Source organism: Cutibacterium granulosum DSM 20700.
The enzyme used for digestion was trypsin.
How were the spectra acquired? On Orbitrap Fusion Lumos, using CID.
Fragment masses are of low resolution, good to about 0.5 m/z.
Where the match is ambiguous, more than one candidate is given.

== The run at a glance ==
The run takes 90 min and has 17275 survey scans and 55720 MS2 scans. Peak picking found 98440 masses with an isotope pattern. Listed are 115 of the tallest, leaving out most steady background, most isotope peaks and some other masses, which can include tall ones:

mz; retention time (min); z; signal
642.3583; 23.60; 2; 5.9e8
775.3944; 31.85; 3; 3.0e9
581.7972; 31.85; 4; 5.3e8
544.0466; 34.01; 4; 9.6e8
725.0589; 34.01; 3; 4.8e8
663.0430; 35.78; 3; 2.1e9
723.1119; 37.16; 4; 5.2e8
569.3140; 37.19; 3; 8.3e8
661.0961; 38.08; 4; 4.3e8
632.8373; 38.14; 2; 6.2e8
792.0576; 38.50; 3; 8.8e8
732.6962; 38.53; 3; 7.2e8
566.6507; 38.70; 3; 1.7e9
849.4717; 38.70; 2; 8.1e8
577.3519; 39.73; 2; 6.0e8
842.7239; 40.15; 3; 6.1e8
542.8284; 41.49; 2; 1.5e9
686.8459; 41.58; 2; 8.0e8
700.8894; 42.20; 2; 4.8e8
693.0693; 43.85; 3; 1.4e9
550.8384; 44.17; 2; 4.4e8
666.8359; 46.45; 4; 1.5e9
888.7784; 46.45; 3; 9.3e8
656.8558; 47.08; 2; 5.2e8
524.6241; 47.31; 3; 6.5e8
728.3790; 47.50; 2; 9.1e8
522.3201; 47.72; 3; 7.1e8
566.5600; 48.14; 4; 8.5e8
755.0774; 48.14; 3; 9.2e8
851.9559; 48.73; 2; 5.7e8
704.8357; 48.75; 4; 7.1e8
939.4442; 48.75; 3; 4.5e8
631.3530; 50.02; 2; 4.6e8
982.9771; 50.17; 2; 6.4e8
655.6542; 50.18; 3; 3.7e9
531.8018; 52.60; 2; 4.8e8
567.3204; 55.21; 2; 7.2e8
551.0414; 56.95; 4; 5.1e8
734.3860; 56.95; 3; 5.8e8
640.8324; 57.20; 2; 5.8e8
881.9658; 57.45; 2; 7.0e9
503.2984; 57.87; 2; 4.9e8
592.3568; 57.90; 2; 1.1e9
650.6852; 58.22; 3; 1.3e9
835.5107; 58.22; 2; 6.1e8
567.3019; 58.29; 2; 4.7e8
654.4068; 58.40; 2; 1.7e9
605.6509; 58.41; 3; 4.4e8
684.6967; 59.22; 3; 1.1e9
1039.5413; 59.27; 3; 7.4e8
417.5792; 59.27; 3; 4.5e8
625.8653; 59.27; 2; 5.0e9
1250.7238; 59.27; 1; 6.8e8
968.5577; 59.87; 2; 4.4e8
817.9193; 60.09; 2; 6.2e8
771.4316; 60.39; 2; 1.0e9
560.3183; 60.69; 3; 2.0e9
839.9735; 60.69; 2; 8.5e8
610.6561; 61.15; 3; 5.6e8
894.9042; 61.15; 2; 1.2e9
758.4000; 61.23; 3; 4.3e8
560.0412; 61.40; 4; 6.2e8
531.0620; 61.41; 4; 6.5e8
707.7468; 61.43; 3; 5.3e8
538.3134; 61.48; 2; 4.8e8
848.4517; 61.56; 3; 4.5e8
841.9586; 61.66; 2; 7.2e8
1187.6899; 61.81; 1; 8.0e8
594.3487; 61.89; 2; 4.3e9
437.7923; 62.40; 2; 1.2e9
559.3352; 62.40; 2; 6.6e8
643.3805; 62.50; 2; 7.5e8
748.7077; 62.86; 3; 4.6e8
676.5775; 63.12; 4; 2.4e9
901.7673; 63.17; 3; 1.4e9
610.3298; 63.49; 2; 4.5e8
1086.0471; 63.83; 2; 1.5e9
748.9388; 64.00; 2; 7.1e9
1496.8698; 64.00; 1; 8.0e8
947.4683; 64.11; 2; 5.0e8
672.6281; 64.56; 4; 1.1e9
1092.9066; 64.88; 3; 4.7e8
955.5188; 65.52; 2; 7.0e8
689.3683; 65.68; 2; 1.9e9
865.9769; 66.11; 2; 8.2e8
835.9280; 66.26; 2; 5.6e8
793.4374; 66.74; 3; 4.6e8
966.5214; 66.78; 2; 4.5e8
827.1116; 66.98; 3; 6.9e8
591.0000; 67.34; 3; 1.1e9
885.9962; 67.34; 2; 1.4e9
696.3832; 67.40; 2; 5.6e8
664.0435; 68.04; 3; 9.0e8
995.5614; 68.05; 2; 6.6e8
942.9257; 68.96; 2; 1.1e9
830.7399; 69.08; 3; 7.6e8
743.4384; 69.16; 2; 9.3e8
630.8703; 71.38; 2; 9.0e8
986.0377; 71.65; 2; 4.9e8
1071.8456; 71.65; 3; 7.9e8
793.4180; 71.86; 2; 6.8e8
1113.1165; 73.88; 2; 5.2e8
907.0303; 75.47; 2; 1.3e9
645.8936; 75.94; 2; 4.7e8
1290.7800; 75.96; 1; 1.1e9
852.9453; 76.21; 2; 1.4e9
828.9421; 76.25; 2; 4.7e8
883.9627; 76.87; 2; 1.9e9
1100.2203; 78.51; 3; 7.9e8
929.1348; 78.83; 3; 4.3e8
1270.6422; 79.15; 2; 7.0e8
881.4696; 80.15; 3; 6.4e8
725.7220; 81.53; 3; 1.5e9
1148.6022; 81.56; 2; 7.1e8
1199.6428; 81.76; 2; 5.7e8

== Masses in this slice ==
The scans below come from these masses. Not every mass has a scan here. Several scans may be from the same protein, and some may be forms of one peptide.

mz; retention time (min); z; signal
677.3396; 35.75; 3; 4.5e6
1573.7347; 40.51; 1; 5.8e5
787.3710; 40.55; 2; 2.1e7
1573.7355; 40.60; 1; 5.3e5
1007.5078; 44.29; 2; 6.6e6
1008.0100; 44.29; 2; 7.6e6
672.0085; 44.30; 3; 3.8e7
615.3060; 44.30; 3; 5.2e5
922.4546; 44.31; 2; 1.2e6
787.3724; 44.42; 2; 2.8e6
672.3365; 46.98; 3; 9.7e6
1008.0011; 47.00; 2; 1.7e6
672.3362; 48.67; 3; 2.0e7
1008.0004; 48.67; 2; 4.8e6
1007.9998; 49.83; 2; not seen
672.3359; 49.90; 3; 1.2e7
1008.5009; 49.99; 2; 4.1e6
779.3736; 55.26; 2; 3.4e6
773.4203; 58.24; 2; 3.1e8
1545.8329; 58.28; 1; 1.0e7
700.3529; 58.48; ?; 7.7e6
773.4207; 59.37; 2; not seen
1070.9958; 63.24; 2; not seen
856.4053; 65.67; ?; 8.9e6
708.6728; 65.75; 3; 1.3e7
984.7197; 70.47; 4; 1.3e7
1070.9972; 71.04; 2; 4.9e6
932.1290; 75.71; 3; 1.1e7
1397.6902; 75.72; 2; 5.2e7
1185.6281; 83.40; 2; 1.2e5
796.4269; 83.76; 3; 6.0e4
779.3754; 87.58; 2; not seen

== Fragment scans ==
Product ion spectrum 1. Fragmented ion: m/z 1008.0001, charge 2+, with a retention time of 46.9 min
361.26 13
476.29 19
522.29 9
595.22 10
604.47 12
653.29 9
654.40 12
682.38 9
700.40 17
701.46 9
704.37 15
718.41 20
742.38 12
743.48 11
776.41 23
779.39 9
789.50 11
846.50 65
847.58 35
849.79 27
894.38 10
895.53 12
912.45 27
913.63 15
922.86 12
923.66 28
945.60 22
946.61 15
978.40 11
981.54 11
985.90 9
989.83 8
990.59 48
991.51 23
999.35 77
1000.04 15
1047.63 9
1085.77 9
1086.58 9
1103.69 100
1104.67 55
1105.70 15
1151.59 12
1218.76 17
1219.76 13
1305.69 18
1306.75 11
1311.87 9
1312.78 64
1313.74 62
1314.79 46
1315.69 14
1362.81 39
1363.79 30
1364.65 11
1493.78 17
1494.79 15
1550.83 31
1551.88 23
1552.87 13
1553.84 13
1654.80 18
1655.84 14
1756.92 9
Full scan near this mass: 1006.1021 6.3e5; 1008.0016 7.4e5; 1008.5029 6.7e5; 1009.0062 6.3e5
Candidates:
* AVFFGMGSDGTVGANKN[+0.9840]TIK (prob. 98%)
Peak annotations:
361.26: y3
476.29: y4
522.29: b5
604.47: y5
653.29: b6
682.38: a7
700.40: y6-H2O
718.41: y6
779.39: b8-H2O
789.50: y7
846.50: y8
847.58: y8 isotope
894.38: b9-H2O
912.45: b9
913.63: b9 isotope
945.60: y9
946.61: y9 isotope
999.35: p-H2O^2
1103.69: y11
1104.67: y11 isotope
1151.59: b12-H2O
1218.76: y12
1219.76: y12 isotope
1305.69: y13
1306.75: y13 isotope
1362.81: y14
1363.79: y14 isotope
1493.78: y15
1494.79: y15 isotope
1550.83: y16
1551.88: y16 isotope
1654.80: b17
1655.84: b17 isotope

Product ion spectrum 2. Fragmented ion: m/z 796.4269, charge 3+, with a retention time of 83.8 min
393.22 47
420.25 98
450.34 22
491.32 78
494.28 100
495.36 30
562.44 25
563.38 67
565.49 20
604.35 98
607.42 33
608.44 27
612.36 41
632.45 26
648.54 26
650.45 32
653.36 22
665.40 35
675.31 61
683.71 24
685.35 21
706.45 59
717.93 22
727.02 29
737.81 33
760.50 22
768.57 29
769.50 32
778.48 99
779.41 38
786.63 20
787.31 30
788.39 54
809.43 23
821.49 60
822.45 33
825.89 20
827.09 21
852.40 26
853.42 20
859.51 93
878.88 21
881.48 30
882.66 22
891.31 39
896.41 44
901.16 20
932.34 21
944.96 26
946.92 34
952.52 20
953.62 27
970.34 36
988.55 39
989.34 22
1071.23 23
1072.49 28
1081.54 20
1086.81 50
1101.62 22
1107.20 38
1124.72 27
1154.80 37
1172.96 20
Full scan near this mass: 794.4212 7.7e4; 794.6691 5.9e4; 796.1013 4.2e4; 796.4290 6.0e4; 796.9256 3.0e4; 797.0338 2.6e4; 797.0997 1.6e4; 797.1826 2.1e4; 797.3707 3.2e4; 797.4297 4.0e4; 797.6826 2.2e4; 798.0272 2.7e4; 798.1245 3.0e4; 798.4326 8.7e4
Candidates:
* AGFIGIHAWGILESIDVLTM[+15.9949]AR picked at isotope +1 (prob. 90%)
Peak annotations:
393.22: y3
494.28: y4
495.36: y4 isotope
562.44: b11^2
607.42: y5
632.45: y11^2
683.71: b13^2
706.45: y6
727.02: b14^2
821.49: y7
822.45: y7 isotope
881.48: b17-H2O^2
946.92: b18^2
953.62: b9
1071.23: b20^2

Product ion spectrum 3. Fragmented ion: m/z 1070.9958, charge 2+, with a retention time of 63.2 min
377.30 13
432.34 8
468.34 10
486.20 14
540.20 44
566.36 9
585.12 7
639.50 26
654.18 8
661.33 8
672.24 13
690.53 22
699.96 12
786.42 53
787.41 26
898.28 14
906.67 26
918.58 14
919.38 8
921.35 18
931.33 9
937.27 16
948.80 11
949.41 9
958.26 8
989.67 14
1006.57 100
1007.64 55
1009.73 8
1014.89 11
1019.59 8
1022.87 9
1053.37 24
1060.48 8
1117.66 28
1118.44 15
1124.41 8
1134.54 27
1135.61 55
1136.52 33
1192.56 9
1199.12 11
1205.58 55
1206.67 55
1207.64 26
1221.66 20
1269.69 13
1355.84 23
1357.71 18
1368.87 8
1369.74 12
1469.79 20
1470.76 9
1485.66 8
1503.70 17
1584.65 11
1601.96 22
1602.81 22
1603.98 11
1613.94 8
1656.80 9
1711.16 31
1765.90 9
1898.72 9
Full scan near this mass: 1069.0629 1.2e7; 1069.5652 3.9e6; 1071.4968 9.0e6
Candidates:
* ILGSDADTYAQGYFVYDSR (prob. 99%)
Peak annotations:
377.30: y3
468.34: b5-H2O
486.20: b5
540.20: y4
639.50: y5
654.18: b7-H2O
672.24: b7
786.42: y6
787.41: y6 isotope
918.58: b9-H2O
919.38: b9-H2O isotope
949.41: y7
958.26: y17^2
989.67: b10-H2O or y8-NH3
1006.57: y8
1014.89: y18^2
1117.66: b11-H2O or y9-NH3
1134.54: y9
1135.61: b11
1136.52: b11 isotope
1192.56: b12
1205.58: y10
1355.84: b13
1368.87: y11
1469.79: y12
1470.76: y12 isotope
1485.66: b14-NH3
1584.65: y13
1601.96: b15
1602.81: b15 isotope

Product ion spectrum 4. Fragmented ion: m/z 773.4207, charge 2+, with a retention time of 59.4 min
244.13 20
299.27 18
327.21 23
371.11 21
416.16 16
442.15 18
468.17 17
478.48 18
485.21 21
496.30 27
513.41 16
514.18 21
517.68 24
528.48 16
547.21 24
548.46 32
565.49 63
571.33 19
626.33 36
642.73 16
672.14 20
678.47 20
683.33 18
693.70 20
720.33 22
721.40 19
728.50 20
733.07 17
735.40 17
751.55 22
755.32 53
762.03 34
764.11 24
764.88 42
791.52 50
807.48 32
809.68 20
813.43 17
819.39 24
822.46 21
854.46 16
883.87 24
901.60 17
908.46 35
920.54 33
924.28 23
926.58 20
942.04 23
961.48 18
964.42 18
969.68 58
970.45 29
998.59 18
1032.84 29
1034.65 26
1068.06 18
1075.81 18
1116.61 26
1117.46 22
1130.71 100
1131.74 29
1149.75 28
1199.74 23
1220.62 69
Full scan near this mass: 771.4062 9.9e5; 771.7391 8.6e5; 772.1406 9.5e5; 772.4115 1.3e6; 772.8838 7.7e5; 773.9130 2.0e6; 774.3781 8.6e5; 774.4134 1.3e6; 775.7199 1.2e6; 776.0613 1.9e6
Candidates:
* FGPNPIEAPYLVTK (prob. 90%)
Peak annotations:
416.16: b4
485.21: a5
496.30: b5-NH3
513.41: b5
626.33: b6
720.33: y6
755.32: b7
791.52: y7
920.54: y8
1130.71: y10
1131.74: y10 isotope
1199.74: b11

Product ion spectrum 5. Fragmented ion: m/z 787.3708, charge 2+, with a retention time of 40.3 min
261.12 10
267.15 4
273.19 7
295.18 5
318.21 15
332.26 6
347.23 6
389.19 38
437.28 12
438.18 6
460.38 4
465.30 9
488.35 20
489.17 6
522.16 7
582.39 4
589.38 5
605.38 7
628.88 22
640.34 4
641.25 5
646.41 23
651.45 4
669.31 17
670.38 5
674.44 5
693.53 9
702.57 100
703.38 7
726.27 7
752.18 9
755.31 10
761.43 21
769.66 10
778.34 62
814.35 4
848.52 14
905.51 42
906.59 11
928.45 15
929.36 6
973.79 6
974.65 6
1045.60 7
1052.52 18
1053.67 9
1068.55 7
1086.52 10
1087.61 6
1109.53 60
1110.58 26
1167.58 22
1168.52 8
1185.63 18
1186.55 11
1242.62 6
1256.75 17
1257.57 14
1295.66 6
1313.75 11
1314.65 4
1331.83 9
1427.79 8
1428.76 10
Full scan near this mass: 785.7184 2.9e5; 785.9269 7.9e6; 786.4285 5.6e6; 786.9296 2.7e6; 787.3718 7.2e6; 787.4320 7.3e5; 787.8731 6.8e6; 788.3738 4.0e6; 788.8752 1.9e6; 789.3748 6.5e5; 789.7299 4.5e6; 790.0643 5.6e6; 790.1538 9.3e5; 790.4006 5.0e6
Candidates:
* AVFFGM[+15.9949]GSDGTVGANK (prob. 99%)
Peak annotations:
261.12: y2
318.21: b3
332.26: y3
389.19: y4
437.28: a4
465.30: b4
488.35: y5
489.17: y5 isotope
589.38: y6
628.88: y13^2
646.41: y7
651.45: b6-H2O
669.31: b6
670.38: b6 isotope
693.53: y14-H2O^2
702.57: y14^2
726.27: b7
752.18: y15^2
761.43: y8
778.34: p-H2O^2
848.52: y9
905.51: y10
906.59: y10 isotope
928.45: b9
929.36: b9 isotope
1052.52: y11
1053.67: y11 isotope
1068.55: b11-H2O
1086.52: b11
1087.61: b11 isotope
1109.53: y12
1110.58: y12 isotope
1167.58: b12-H2O
1168.52: b12-H2O isotope
1185.63: b12
1186.55: b12 isotope
1242.62: b13
1256.75: y13
1257.57: y13 isotope
1295.66: b14-H2O
1313.75: b14
1314.65: b14 isotope
1427.79: b15

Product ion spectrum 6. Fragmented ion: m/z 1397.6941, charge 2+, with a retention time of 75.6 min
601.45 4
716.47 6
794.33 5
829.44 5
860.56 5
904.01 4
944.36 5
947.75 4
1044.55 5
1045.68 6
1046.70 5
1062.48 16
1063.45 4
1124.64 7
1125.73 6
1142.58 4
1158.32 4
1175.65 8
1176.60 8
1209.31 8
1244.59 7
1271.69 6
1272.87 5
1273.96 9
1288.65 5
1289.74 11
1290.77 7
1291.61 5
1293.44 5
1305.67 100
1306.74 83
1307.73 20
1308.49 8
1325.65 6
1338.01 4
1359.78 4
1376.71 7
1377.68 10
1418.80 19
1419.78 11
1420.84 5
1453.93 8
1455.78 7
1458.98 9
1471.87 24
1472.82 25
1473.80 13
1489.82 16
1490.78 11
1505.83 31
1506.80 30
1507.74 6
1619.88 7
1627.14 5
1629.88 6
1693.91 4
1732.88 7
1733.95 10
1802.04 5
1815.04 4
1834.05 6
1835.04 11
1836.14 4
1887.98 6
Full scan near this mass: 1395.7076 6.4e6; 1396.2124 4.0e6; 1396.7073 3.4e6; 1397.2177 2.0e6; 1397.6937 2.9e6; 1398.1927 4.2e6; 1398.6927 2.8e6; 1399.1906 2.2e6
Candidates:
* FTVGINDDVTNLSLPYTDLDIEDPK (prob. 99%)
Peak annotations:
601.45: y5
716.47: y6
829.44: y7
1044.55: b10-H2O
1062.48: b10
1063.45: b10 isotope
1176.60: b11
1271.69: b12-H2O
1272.87: b12-H2O isotope
1273.96: y23^2
1288.65: y11-NH3
1289.74: b12
1290.77: b12 isotope
1305.67: y11
1306.74: y11 isotope
1359.78: b13-NH3
1376.71: b13
1418.80: y12
1419.78: y12 isotope
1471.87: b14-H2O
1472.82: b14-NH3
1473.80: b14-NH3 isotope
1489.82: b14
1490.78: b14 isotope
1505.83: y13
1506.80: y13 isotope

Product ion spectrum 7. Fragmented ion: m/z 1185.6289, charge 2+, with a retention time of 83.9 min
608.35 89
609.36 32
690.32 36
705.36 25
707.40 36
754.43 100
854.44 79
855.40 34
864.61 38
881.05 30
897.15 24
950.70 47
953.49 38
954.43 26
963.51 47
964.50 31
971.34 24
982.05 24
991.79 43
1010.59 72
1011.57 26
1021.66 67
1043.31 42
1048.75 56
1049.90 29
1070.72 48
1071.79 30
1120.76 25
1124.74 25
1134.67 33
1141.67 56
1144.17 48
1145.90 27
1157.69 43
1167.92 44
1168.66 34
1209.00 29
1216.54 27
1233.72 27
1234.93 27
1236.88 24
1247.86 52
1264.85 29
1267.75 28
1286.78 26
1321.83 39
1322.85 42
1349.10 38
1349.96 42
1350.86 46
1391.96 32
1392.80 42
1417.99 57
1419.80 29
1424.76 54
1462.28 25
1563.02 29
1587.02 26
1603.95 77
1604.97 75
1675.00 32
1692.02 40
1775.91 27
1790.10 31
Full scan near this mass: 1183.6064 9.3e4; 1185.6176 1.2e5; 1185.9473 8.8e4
Candidates:
* AGFIGIHAWGILESIDVLTMAR (prob. 90%)
Peak annotations:
690.32: y6
953.49: b9
954.43: b9 isotope
991.79: y18^2
1010.59: b10
1011.57: b10 isotope
1134.67: y10
1236.88: b12
1247.86: y11
1417.99: y13
1587.02: y14-NH3
1603.95: y14
1604.97: y14 isotope
1675.00: y15

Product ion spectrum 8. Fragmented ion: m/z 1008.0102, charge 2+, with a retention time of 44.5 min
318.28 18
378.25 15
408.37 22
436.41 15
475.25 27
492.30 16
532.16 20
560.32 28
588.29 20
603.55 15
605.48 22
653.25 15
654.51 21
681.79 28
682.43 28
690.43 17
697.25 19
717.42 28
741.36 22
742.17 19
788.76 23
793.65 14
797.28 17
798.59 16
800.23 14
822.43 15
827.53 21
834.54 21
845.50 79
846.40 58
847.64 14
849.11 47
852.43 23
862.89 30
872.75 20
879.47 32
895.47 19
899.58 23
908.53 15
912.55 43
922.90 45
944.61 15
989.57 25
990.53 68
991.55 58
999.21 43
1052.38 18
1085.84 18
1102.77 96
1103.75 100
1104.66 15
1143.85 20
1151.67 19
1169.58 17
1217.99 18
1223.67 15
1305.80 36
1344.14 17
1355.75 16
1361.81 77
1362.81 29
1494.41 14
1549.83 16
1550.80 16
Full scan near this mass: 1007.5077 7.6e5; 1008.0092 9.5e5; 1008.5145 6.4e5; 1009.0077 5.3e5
Candidates:
* AVFFGMGSDGTVGANKNTIK picked at isotope +1 (prob. 99%)
Peak annotations:
318.28: b3
475.25: y4
603.55: y5
653.25: b6 or y13^2
681.79: y14^2
682.43: a7
717.42: y6
788.76: y7
797.28: b8
827.53: y8-H2O or b17^2
845.50: y8
849.11: y17^2
912.55: b9
922.90: y18^2
944.61: y9
1102.77: y11
1151.67: b12-H2O
1169.58: b12
1217.99: y12
1361.81: y14
1362.81: y14 isotope
1549.83: y16
1550.80: y16 isotope

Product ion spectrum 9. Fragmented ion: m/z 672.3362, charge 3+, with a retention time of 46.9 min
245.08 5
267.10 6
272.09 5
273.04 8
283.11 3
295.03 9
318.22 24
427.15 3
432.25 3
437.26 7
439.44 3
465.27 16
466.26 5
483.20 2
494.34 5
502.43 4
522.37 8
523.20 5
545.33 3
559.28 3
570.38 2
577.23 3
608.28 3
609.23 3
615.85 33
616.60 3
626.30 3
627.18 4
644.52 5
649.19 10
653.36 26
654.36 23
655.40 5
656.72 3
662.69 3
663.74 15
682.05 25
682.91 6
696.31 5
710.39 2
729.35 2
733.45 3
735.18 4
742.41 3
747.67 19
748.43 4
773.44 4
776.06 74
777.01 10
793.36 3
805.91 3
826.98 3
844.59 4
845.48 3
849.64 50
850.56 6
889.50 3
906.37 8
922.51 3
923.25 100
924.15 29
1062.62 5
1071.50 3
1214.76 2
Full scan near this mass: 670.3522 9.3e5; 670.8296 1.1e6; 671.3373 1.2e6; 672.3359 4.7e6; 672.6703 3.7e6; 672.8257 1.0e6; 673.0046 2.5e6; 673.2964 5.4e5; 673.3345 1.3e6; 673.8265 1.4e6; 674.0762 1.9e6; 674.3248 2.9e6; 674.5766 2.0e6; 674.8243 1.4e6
Candidates: none found

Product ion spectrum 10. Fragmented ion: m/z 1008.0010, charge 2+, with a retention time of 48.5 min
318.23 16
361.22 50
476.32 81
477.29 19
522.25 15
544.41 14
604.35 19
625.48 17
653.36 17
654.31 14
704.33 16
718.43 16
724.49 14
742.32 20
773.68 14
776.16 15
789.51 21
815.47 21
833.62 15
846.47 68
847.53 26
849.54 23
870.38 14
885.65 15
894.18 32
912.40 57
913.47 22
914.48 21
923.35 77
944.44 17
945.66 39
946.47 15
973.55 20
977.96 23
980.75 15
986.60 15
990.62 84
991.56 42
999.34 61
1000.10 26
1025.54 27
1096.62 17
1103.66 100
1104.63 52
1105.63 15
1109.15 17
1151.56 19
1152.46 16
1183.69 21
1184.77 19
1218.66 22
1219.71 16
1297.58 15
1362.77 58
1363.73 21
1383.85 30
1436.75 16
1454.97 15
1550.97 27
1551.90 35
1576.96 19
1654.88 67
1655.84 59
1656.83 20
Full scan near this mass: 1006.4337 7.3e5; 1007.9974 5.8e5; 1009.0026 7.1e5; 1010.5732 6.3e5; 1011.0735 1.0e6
Same precursor as scan 1, but 2 min later. Recurring here: scan 1's y5, y6, y7, y8, y9, y11, y12 and y14.
Candidates:
* AVFFGMGSDGTVGANKN[+0.9840]TIK (prob. 95%)
Peak annotations:
318.23: b3
361.22: y3
476.32: y4
477.29: y4 isotope
522.25: b5
604.35: y5
653.36: b6
718.43: y6
776.16: y16^2
789.51: y7
846.47: y8
847.53: y8 isotope
849.54: y17^2
912.40: b9
913.47: b9 isotope
923.35: y18^2
945.66: y9
946.47: y9 isotope
999.34: p-H2O^2
1103.66: y11
1104.63: y11 isotope
1151.56: b12-H2O
1152.46: b12-H2O isotope
1218.66: y12
1219.71: y12 isotope
1297.58: b14
1362.77: y14
1363.73: y14 isotope
1654.88: b17
1655.84: b17 isotope

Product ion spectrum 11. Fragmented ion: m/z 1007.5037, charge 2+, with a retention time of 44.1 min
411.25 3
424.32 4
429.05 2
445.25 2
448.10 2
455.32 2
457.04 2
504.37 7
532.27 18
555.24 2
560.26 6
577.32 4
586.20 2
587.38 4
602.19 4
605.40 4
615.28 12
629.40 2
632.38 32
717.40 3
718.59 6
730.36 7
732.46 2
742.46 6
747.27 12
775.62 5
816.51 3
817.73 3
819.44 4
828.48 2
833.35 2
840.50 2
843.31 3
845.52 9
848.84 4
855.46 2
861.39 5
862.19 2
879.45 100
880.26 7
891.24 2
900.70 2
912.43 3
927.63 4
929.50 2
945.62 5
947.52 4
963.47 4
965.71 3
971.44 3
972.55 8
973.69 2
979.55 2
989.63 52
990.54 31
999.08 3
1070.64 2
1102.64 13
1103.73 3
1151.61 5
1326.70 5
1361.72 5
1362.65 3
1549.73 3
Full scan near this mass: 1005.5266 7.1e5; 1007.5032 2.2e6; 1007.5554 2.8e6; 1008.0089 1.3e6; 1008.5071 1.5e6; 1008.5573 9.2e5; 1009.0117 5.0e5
Candidates:
* AVFFGMGSDGTVGANKNTIK (prob. 90%)
Peak annotations:
504.37: b5-H2O
717.40: y6
747.27: y15^2
828.48: y8-NH3
845.52: y8
912.43: b9
927.63: y9-NH3
1070.64: b11
1102.64: y11
1103.73: y11 isotope
1151.61: b12-H2O
1361.72: y14
1362.65: y14 isotope
1549.73: y16

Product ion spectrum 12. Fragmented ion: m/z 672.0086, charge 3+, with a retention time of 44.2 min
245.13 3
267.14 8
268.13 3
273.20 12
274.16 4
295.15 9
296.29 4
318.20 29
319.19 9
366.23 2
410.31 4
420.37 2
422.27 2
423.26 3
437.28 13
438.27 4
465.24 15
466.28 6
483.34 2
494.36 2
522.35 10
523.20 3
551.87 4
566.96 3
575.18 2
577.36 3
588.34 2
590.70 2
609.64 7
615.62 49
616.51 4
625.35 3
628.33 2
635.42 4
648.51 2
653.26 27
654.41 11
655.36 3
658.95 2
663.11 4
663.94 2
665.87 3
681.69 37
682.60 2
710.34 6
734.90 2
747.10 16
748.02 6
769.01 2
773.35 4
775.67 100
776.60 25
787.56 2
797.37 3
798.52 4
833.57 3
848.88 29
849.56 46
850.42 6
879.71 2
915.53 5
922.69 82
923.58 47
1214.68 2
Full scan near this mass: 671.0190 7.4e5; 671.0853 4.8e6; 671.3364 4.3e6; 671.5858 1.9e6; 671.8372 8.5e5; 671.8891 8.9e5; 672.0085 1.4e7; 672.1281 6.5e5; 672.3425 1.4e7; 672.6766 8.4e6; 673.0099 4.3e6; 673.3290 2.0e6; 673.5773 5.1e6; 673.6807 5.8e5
Against scan 10, the neutral mass is about 0.98 Da lighter. The peaks in common include scan 10's b3, b5, b6 and y16^2.
Candidates:
* AVFFGMGSDGTVGANKNTIK (prob. 99%)
Peak annotations:
318.20: b3
423.26: y8^2
437.28: a4
465.24: b4
466.28: b4 isotope
522.35: b5
523.20: b5 isotope
551.87: y11^2
615.62: y18^3
625.35: a6
653.26: b6
654.41: b6 isotope
681.69: y14^2
710.34: b7
747.10: y15^2
775.67: y16^2
797.37: b8
848.88: y17^2
922.69: y18^2

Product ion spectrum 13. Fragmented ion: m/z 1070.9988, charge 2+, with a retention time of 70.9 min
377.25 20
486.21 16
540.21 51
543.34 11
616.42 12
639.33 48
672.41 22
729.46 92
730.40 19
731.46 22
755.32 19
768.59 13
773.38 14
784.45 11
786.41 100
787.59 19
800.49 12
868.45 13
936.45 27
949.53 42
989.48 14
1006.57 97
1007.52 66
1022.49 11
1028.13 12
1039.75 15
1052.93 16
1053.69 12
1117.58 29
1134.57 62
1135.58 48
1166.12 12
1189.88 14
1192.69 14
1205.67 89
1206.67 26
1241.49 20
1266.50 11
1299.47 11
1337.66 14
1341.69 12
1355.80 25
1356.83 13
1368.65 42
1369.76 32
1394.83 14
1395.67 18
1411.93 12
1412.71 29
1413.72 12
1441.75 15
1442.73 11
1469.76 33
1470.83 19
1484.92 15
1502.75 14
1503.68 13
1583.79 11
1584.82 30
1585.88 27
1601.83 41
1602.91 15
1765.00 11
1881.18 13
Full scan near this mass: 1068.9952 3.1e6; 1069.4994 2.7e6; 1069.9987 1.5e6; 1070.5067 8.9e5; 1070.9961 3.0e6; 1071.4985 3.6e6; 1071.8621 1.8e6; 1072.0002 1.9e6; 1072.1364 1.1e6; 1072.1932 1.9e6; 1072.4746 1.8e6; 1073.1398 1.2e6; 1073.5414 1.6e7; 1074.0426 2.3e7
Same precursor as scan 3, but 8 min later. Recurring here: scan 3's y6, y7, y8, y9, y10, y11, y12 and y13.
Candidates:
* ILGSDADTYAQGYFVYDSR (prob. 99%)
Peak annotations:
377.25: y3
486.21: b5
540.21: y4
639.33: y5
672.41: b7
773.38: b8
786.41: y6
787.59: y6 isotope
936.45: b9
949.53: y7
989.48: b10-H2O or y8-NH3
1006.57: y8
1117.58: b11-H2O or y9-NH3
1134.57: y9
1192.69: b12
1205.67: y10
1206.67: y10 isotope
1337.66: b13-H2O
1355.80: b13
1356.83: b13 isotope
1368.65: y11
1369.76: y11 isotope
1469.76: y12
1470.83: y12 isotope
1502.75: b14
1503.68: b14 isotope
1583.79: b15-H2O
1584.82: y13
1585.88: y13 isotope
1601.83: b15
1602.91: b15 isotope
1765.00: b16

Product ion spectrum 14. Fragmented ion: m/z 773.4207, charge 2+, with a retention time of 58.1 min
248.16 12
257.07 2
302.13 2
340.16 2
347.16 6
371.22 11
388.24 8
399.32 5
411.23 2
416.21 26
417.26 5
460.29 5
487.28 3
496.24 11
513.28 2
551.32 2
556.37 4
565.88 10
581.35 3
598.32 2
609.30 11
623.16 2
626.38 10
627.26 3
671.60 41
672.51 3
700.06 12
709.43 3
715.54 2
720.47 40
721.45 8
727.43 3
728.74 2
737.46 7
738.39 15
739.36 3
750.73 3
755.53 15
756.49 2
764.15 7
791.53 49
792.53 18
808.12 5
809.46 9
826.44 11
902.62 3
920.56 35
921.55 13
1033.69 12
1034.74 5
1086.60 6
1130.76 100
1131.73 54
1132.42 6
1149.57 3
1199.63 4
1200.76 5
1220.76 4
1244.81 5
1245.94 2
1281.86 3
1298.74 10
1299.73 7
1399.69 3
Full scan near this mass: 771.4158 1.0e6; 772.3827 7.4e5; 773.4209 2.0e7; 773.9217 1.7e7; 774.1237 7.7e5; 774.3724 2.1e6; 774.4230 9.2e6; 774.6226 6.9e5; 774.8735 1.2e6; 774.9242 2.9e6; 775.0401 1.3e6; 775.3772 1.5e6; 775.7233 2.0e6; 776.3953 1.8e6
The same precursor as scan 4. Shared peaks include that scan's b5, b6, b7, b11, y6, y7, y8 and y10.
Candidates:
* FGPNPIEAPYLVTK (prob. 99%)
Peak annotations:
248.16: y2
302.13: b3
347.16: y3
388.24: a4
399.32: b4-NH3
416.21: b4
417.26: b4 isotope
460.29: y4
496.24: b5-NH3
513.28: b5
565.88: y10^2
598.32: a6
609.30: b6-NH3
626.38: b6
627.26: b6 isotope
671.60: y12^2
700.06: y13^2
720.47: y6
721.45: y6 isotope
727.43: a7
737.46: b7-H2O
738.39: b7-NH3
739.36: b7-NH3 isotope
755.53: b7
756.49: b7 isotope
791.53: y7
792.53: y7 isotope
809.46: b8-NH3
826.44: b8
902.62: y8-H2O
920.56: y8
921.55: y8 isotope
1033.69: y9
1034.74: y9 isotope
1086.60: b10
1130.76: y10
1131.73: y10 isotope
1199.63: b11
1244.81: y11
1245.94: y11 isotope
1298.74: b12
1299.73: b12 isotope
1399.69: b13

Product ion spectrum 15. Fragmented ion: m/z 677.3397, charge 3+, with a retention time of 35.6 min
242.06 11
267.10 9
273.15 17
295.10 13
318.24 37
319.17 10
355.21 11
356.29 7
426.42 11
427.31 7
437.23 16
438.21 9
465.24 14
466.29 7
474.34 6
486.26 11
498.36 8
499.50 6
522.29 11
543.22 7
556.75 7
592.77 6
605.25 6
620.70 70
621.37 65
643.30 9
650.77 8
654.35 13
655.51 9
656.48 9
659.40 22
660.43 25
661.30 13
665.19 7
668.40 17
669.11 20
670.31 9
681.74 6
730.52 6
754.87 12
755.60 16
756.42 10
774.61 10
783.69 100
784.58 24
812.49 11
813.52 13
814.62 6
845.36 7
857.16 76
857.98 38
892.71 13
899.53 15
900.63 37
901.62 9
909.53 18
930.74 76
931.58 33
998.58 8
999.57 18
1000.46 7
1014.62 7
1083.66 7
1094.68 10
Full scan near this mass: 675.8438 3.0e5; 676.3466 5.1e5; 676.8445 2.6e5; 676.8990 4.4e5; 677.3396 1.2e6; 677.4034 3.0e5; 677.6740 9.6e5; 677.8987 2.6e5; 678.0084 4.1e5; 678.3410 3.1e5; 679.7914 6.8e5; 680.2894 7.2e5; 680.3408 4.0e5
Compared with scan 12, the neutral mass is about 15.99 Da heavier. Shared peaks include scan 12's b3, b4, b5 and y14^2. Moved by the same mass, divided by the ion's charge: scan 12's b8 to 813.52, y15^2 to 754.87, y16^2 to 783.69, y17^2 to 857.16, y18^2 to 930.74.
Candidates:
* AVFFGM[+15.9949]GSDGTVGANKNTIK (prob. 90%)
Peak annotations:
318.24: b3
437.23: a4
465.24: b4
522.29: b5
620.70: y18^3
681.74: y14^2
754.87: y15^2
783.69: y16^2
813.52: b8
814.62: b8 isotope
845.36: y8
857.16: y17^2
930.74: y18^2

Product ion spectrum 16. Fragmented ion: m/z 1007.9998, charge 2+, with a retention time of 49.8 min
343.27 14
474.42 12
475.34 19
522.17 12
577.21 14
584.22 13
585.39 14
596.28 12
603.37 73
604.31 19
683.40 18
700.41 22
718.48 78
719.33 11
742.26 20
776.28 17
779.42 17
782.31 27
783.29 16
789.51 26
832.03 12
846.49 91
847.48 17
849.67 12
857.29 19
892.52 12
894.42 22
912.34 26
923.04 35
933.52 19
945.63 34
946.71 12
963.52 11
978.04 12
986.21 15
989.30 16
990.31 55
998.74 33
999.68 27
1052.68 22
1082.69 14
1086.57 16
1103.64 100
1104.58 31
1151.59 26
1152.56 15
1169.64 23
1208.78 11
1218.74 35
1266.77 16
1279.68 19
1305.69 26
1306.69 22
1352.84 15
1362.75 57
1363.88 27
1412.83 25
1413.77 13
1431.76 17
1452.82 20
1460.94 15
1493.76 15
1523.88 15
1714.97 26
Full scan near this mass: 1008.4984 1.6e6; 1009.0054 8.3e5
Same precursor as scan 1, but 3 min later. A modification may sit on another residue here, which would move the fragments between the two sites. Shared peaks include scan 1's y7, y8, y9, y11, y12, y13, y14 and y15.
Candidates:
* AVFFGMGSDGTVGAN[+0.9840]KNTIK (prob. 55%)
* AVFFGMGSDGTVGANKN[+0.9840]TIK (prob. 10%)
Same sequence; the site is what is uncertain.
Peak annotations, taking the likeliest candidate:
343.27: y3-H2O
475.34: y4
585.39: y5-H2O
603.37: y5
604.31: y5 isotope
700.41: y6-H2O
718.48: y6
719.33: y6 isotope
779.42: b8-H2O
789.51: y7
846.49: y8
847.48: y8 isotope
849.67: y17^2
894.42: b9-H2O
912.34: b9
923.04: y18^2
945.63: y9
946.71: y9 isotope
998.74: p-H2O^2
1103.64: y11
1104.58: y11 isotope
1151.59: b12-H2O
1152.56: b12-H2O isotope
1169.64: b12
1218.74: y12
1279.68: b14-H2O
1305.69: y13
1306.69: y13 isotope
1362.75: y14
1363.88: y14 isotope
1493.76: y15

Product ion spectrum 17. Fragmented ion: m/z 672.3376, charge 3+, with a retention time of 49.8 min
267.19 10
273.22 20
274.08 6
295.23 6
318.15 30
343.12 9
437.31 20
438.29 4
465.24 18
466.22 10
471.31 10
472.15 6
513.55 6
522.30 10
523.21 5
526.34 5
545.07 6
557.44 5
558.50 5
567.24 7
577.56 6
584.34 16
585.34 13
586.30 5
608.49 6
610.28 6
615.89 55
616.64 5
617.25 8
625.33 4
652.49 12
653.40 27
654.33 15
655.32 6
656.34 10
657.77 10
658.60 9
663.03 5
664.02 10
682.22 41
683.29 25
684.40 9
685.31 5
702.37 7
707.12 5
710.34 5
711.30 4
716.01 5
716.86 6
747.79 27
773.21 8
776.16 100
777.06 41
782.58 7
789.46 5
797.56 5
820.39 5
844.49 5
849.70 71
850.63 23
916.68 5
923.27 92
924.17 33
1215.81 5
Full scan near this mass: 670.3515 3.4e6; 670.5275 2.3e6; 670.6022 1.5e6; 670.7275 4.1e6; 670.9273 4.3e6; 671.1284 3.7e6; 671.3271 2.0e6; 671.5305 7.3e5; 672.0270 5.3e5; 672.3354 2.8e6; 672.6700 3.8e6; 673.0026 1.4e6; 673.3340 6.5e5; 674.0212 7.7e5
Candidates:
* AVFFGMGSDGTVGAN[+0.9840]KNTIK (prob. 45%)
* AVFFGMGSDGTVGANKN[+0.9840]TIK (prob. 40%)
Same sequence; the site is what is uncertain.
Peak annotations, taking the likeliest candidate:
318.15: b3
343.12: y3-H2O
437.31: a4
465.24: b4
522.30: b5
615.89: y18^3
653.40: b6 or y13^2
682.22: y14^2
710.34: b7
747.79: y15^2
776.16: y16^2
789.46: y7
797.56: b8
849.70: y17^2
923.27: y18^2

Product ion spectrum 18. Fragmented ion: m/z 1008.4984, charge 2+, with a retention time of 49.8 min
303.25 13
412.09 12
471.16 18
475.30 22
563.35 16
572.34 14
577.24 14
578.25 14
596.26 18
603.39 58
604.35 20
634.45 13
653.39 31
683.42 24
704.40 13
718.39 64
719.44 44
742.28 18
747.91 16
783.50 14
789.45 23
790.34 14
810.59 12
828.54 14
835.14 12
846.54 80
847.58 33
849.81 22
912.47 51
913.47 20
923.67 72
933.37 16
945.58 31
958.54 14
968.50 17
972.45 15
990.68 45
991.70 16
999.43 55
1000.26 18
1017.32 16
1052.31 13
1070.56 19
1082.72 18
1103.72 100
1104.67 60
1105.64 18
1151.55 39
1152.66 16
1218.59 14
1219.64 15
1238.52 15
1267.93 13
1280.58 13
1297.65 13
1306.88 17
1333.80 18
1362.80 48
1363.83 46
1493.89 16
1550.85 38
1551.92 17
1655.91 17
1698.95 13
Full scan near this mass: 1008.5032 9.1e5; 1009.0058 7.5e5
Candidates:
* AVFFGMGSDGTVGAN[+0.9840]KNTIK picked at isotope +1 (prob. 50%)
* AVFFGMGSDGTVGANKN[+0.9840]TIK picked at isotope +1 (prob. 35%)
Peak annotations, taking the likeliest candidate:
475.30: y4
603.39: y5
604.35: y5 isotope
653.39: b6
718.39: y6
789.45: y7
790.34: y7 isotope
828.54: y8-H2O
846.54: y8
847.58: y8 isotope
912.47: b9
913.47: b9 isotope
945.58: y9
999.43: p-H2O^2
1070.56: b11
1103.72: y11
1104.67: y11 isotope
1151.55: b12-H2O
1152.66: b12-H2O isotope
1218.59: y12
1297.65: b14
1362.80: y14
1363.83: y14 isotope
1493.89: y15
1550.85: y16
1551.92: y16 isotope

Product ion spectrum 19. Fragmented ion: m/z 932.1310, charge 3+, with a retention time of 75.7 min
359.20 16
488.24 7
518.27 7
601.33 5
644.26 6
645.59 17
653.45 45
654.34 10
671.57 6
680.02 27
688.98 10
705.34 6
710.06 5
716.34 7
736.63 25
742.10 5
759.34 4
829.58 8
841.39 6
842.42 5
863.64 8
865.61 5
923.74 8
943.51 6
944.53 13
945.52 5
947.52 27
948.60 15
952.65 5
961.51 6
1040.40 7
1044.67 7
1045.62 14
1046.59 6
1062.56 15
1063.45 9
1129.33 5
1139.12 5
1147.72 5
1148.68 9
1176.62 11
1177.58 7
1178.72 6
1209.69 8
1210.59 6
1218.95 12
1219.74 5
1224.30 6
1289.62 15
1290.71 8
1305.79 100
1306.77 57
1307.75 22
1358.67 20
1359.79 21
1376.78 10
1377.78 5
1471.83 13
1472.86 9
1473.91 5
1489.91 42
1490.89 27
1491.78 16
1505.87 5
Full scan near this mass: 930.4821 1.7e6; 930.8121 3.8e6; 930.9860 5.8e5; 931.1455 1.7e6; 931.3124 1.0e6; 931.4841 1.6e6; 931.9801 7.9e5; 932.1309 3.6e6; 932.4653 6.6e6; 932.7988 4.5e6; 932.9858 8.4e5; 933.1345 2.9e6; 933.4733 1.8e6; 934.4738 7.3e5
The same neutral mass as scan 6, in a different charge state and at about the same time. Shared peaks include scan 6's b12, b13, b14, y5, y6, y7, y11 and y13.
Candidates:
* FTVGINDDVTNLSLPYTDLDIEDPK (prob. 99%)
Peak annotations:
359.20: y3
488.24: y4
518.27: b5
601.33: y5
645.59: b12^2
653.45: y11^2
680.02: b13-H2O^2
688.98: b13^2
710.06: y12^2
716.34: y6
736.63: b14-H2O^2
829.58: y7
943.51: b9-H2O
944.53: y8
945.52: y8 isotope
961.51: b9
1044.67: b10-H2O
1045.62: y9
1046.59: y9 isotope
1062.56: b10
1063.45: b10 isotope
1139.12: y20^2
1148.68: a11
1176.62: b11
1177.58: b11 isotope
1209.69: b22-H2O^2
1218.95: b22^2
1224.30: y22^2
1289.62: b12
1290.71: b12 isotope
1305.79: y11
1306.77: y11 isotope
1358.67: b13-H2O
1376.78: b13
1377.78: b13 isotope
1471.83: b14-H2O
1472.86: b14-H2O isotope
1489.91: b14
1490.89: b14 isotope
1505.87: y13

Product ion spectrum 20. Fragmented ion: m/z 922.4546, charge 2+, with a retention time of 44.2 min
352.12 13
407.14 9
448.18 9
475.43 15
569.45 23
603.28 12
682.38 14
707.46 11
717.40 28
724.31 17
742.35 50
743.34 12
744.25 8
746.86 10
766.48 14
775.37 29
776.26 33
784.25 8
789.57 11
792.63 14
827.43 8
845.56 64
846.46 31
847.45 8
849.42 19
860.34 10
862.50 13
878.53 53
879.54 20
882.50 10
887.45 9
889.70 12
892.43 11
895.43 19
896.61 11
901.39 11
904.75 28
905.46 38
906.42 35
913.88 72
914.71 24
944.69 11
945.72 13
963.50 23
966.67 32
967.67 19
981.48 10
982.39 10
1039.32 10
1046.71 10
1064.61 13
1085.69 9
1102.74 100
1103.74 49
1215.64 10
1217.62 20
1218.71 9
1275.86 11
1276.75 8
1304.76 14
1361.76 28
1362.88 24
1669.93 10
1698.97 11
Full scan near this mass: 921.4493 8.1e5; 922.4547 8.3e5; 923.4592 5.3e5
Against scan 11, this peptide measures about 170.10 Da lighter. The two peak together, so the shorter may have broken off the longer in the ion source. Recurring here: scan 11's y6, y8, y11, y14 and y15^2. Shifted by that mass: that scan's b9 to 742.35 (b7 here).
Candidates:
* FFGMGSDGTVGANKNTIK (prob. 99%)
Peak annotations:
352.12: b3
475.43: y4
603.28: y5
717.40: y6
724.31: b7-H2O
742.35: b7
743.34: b7 isotope
746.86: y15^2
775.37: y16^2
827.43: y8-H2O
845.56: y8
846.46: y8 isotope
849.42: b17^2 or y17^2
913.88: p-H2O^2
944.69: y9
981.48: b10-H2O
1085.69: y11-NH3
1102.74: y11
1103.74: y11 isotope
1217.62: y12
1218.71: y12 isotope
1304.76: y13
1361.76: y14
1362.88: y14 isotope

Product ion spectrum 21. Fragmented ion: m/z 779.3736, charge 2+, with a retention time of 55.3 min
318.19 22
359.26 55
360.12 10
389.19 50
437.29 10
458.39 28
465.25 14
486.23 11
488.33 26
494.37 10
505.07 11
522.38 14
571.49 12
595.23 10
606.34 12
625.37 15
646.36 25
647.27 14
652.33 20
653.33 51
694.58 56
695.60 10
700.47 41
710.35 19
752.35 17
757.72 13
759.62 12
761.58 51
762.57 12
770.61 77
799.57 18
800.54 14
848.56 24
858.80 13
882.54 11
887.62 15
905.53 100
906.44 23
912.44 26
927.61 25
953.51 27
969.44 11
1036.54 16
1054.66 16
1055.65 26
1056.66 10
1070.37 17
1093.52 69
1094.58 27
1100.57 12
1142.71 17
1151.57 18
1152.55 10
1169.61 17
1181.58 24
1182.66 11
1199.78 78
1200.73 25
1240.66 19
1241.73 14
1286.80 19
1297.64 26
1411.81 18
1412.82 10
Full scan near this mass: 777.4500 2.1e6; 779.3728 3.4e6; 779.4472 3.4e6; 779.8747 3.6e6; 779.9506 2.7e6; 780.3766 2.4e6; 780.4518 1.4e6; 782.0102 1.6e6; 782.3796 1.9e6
Relative to scan 5, this peptide measures about 15.99 Da lighter. The peaks in common include scan 5's b3, b4, y4, y5, y7, y8, y9 and y10. Moved by the same mass: scan 5's b6 to 653.33, b7 to 710.35, b9 to 912.44, b11 to 1070.37, b12 to 1169.61.
Candidates:
* AVFFGMGSDGTVGANK (prob. 99%)
Peak annotations:
318.19: b3
389.19: y4
437.29: a4
465.25: b4
488.33: y5
494.37: a5
522.38: b5
625.37: a6
646.36: y7
647.27: y7 isotope
653.33: b6
694.58: y14^2
710.35: b7
761.58: y8
762.57: y8 isotope
770.61: p-H2O^2
848.56: y9
905.53: y10
906.44: y10 isotope
912.44: b9
969.44: b10
1036.54: y11
1070.37: b11
1093.52: y12
1094.58: y12 isotope
1151.57: b12-H2O
1152.55: b12-H2O isotope
1169.61: b12
1240.66: y13
1241.73: y13 isotope
1297.64: b14
1411.81: b15
1412.82: b15 isotope

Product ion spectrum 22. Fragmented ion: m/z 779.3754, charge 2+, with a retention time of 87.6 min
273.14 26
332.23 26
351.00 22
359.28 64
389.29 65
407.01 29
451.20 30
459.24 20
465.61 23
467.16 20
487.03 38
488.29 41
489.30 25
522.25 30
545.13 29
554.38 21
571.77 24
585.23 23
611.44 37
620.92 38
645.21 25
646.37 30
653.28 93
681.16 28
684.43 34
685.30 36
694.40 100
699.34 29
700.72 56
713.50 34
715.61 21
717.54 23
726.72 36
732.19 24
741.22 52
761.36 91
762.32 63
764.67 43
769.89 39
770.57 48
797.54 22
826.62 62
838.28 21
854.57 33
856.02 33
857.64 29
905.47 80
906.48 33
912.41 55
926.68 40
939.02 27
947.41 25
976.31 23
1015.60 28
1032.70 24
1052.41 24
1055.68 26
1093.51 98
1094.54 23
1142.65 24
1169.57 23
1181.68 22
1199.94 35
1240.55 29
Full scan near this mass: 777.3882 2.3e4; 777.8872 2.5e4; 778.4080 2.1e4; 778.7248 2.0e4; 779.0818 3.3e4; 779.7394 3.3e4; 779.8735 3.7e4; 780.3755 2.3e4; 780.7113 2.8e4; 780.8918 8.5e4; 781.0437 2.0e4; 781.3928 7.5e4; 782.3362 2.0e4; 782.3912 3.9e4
Same precursor as scan 21, but 32 min later. Recurring here: scan 21's y4, y5, y7, y8, y10, y12, y13 and y14^2.
Candidates:
* AVFFGMGSDGTVGANK (prob. 99%)
Peak annotations:
332.23: y3
389.29: y4
488.29: y5
522.25: b5
620.92: y13^2
646.37: y7
653.28: b6
694.40: y14^2
761.36: y8
770.57: p-H2O^2
905.47: y10
906.48: y10 isotope
912.41: b9
1052.41: b11-H2O
1093.51: y12
1094.54: y12 isotope
1169.57: b12
1240.55: y13

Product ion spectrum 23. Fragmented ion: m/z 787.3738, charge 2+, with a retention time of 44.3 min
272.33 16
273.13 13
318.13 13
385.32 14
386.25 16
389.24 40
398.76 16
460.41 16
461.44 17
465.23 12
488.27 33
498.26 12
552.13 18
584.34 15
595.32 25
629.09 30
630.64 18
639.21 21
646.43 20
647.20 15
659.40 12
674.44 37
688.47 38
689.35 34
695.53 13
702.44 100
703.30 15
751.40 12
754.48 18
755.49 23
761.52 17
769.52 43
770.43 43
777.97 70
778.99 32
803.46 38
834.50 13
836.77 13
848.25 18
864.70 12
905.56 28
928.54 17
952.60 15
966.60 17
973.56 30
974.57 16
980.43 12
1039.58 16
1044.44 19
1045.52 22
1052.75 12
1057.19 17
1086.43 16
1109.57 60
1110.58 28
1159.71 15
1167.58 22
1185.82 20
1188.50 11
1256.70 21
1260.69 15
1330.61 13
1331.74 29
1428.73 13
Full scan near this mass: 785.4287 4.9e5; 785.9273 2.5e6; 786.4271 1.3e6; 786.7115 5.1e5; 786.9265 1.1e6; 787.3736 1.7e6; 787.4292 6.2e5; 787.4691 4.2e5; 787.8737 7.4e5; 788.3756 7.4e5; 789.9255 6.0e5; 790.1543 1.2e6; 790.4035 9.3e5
The same precursor as scan 5, but 4 min later. Shared peaks include that scan's y8, y9, y10, y11, y12, y13, y13^2 and y14^2.
Candidates:
* AVFFGM[+15.9949]GSDGTVGANK (prob. 99%)
Peak annotations:
318.13: b3
389.24: y4
465.23: b4
488.27: y5
629.09: y13^2
646.43: y7
702.44: y14^2
761.52: y8
777.97: p-H2O^2
848.25: y9
905.56: y10
928.54: b9
1052.75: y11
1086.43: b11
1109.57: y12
1110.58: y12 isotope
1167.58: b12-H2O
1256.70: y13

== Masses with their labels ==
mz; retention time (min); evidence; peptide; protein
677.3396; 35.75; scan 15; AVFFGM[+15.9949]GSDGTVGANKNTIK; Pyruvate-flavodoxin oxidoreductase (A0A9X5R0A4)
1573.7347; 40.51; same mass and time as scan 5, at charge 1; AVFFGM[+15.9949]GSDGTVGANK; Pyruvate-flavodoxin oxidoreductase (A0A9X5R0A4)
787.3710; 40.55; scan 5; AVFFGM[+15.9949]GSDGTVGANK; Pyruvate-flavodoxin oxidoreductase (A0A9X5R0A4)
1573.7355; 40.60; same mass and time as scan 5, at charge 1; AVFFGM[+15.9949]GSDGTVGANK; Pyruvate-flavodoxin oxidoreductase (A0A9X5R0A4)
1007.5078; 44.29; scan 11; AVFFGMGSDGTVGANKNTIK; Pyruvate-flavodoxin oxidoreductase (A0A9X5R0A4)
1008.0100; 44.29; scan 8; AVFFGMGSDGTVGANKNTIK picked at isotope +1; Pyruvate-flavodoxin oxidoreductase (A0A9X5R0A4)
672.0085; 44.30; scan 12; AVFFGMGSDGTVGANKNTIK; Pyruvate-flavodoxin oxidoreductase (A0A9X5R0A4)
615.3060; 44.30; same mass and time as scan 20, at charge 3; FFGMGSDGTVGANKNTIK; Pyruvate-flavodoxin oxidoreductase (A0A9X5R0A4)
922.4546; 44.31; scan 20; FFGMGSDGTVGANKNTIK; Pyruvate-flavodoxin oxidoreductase (A0A9X5R0A4)
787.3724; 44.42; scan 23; AVFFGM[+15.9949]GSDGTVGANK; Pyruvate-flavodoxin oxidoreductase (A0A9X5R0A4)
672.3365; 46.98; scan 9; unknown; -
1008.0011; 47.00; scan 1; AVFFGMGSDGTVGANKN[+0.9840]TIK; Pyruvate-flavodoxin oxidoreductase (A0A9X5R0A4)
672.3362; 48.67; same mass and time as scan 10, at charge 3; AVFFGMGSDGTVGANKN[+0.9840]TIK; Pyruvate-flavodoxin oxidoreductase (A0A9X5R0A4)
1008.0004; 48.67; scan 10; AVFFGMGSDGTVGANKN[+0.9840]TIK; Pyruvate-flavodoxin oxidoreductase (A0A9X5R0A4)
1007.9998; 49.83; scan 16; AVFFGMGSDGTVGAN[+0.9840]KNTIK (uncertain); Pyruvate-flavodoxin oxidoreductase (A0A9X5R0A4), if the peptide is right
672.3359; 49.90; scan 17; AVFFGMGSDGTVGAN[+0.9840]KNTIK (site uncertain); Pyruvate-flavodoxin oxidoreductase (A0A9X5R0A4)
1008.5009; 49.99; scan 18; AVFFGMGSDGTVGAN[+0.9840]KNTIK picked at isotope +1 (uncertain); Pyruvate-flavodoxin oxidoreductase (A0A9X5R0A4)
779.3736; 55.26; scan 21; AVFFGMGSDGTVGANK; Pyruvate-flavodoxin oxidoreductase (A0A9X5R0A4)
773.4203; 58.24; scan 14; FGPNPIEAPYLVTK; Pyruvate-flavodoxin oxidoreductase (A0A9X5R0A4)
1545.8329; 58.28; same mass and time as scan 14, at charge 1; FGPNPIEAPYLVTK; Pyruvate-flavodoxin oxidoreductase (A0A9X5R0A4)
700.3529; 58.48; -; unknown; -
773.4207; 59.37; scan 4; FGPNPIEAPYLVTK; Pyruvate-flavodoxin oxidoreductase (A0A9X5R0A4)
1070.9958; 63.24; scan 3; ILGSDADTYAQGYFVYDSR; Pyruvate-flavodoxin oxidoreductase (A0A9X5R0A4)
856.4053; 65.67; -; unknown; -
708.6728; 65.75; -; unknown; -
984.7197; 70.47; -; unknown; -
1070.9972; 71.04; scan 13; ILGSDADTYAQGYFVYDSR; Pyruvate-flavodoxin oxidoreductase (A0A9X5R0A4)
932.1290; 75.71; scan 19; FTVGINDDVTNLSLPYTDLDIEDPK; Pyruvate-flavodoxin oxidoreductase (A0A9X5R0A4)
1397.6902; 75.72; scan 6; FTVGINDDVTNLSLPYTDLDIEDPK; Pyruvate-flavodoxin oxidoreductase (A0A9X5R0A4)
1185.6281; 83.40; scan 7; AGFIGIHAWGILESIDVLTMAR; Pyruvate-flavodoxin oxidoreductase (A0A9X5R0A4)
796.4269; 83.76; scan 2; AGFIGIHAWGILESIDVLTM[+15.9949]AR picked at isotope +1; Pyruvate-flavodoxin oxidoreductase (A0A9X5R0A4)
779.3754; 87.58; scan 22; AVFFGMGSDGTVGANK; Pyruvate-flavodoxin oxidoreductase (A0A9X5R0A4)

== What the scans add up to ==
- Scans 1, 2, 3, 4, 5, 6, 7, 8, 10, 11, 12, 13, 14, 15, 17, 18, 19, 20, 21, 22 and 23: 7 peptides of Pyruvate-flavodoxin oxidoreductase (L860_08700, A0A9X5R0A4). These scans cover residues 396-420, 424-462 and 474-509 of its 1199 residues. Scan 16 may belong here too.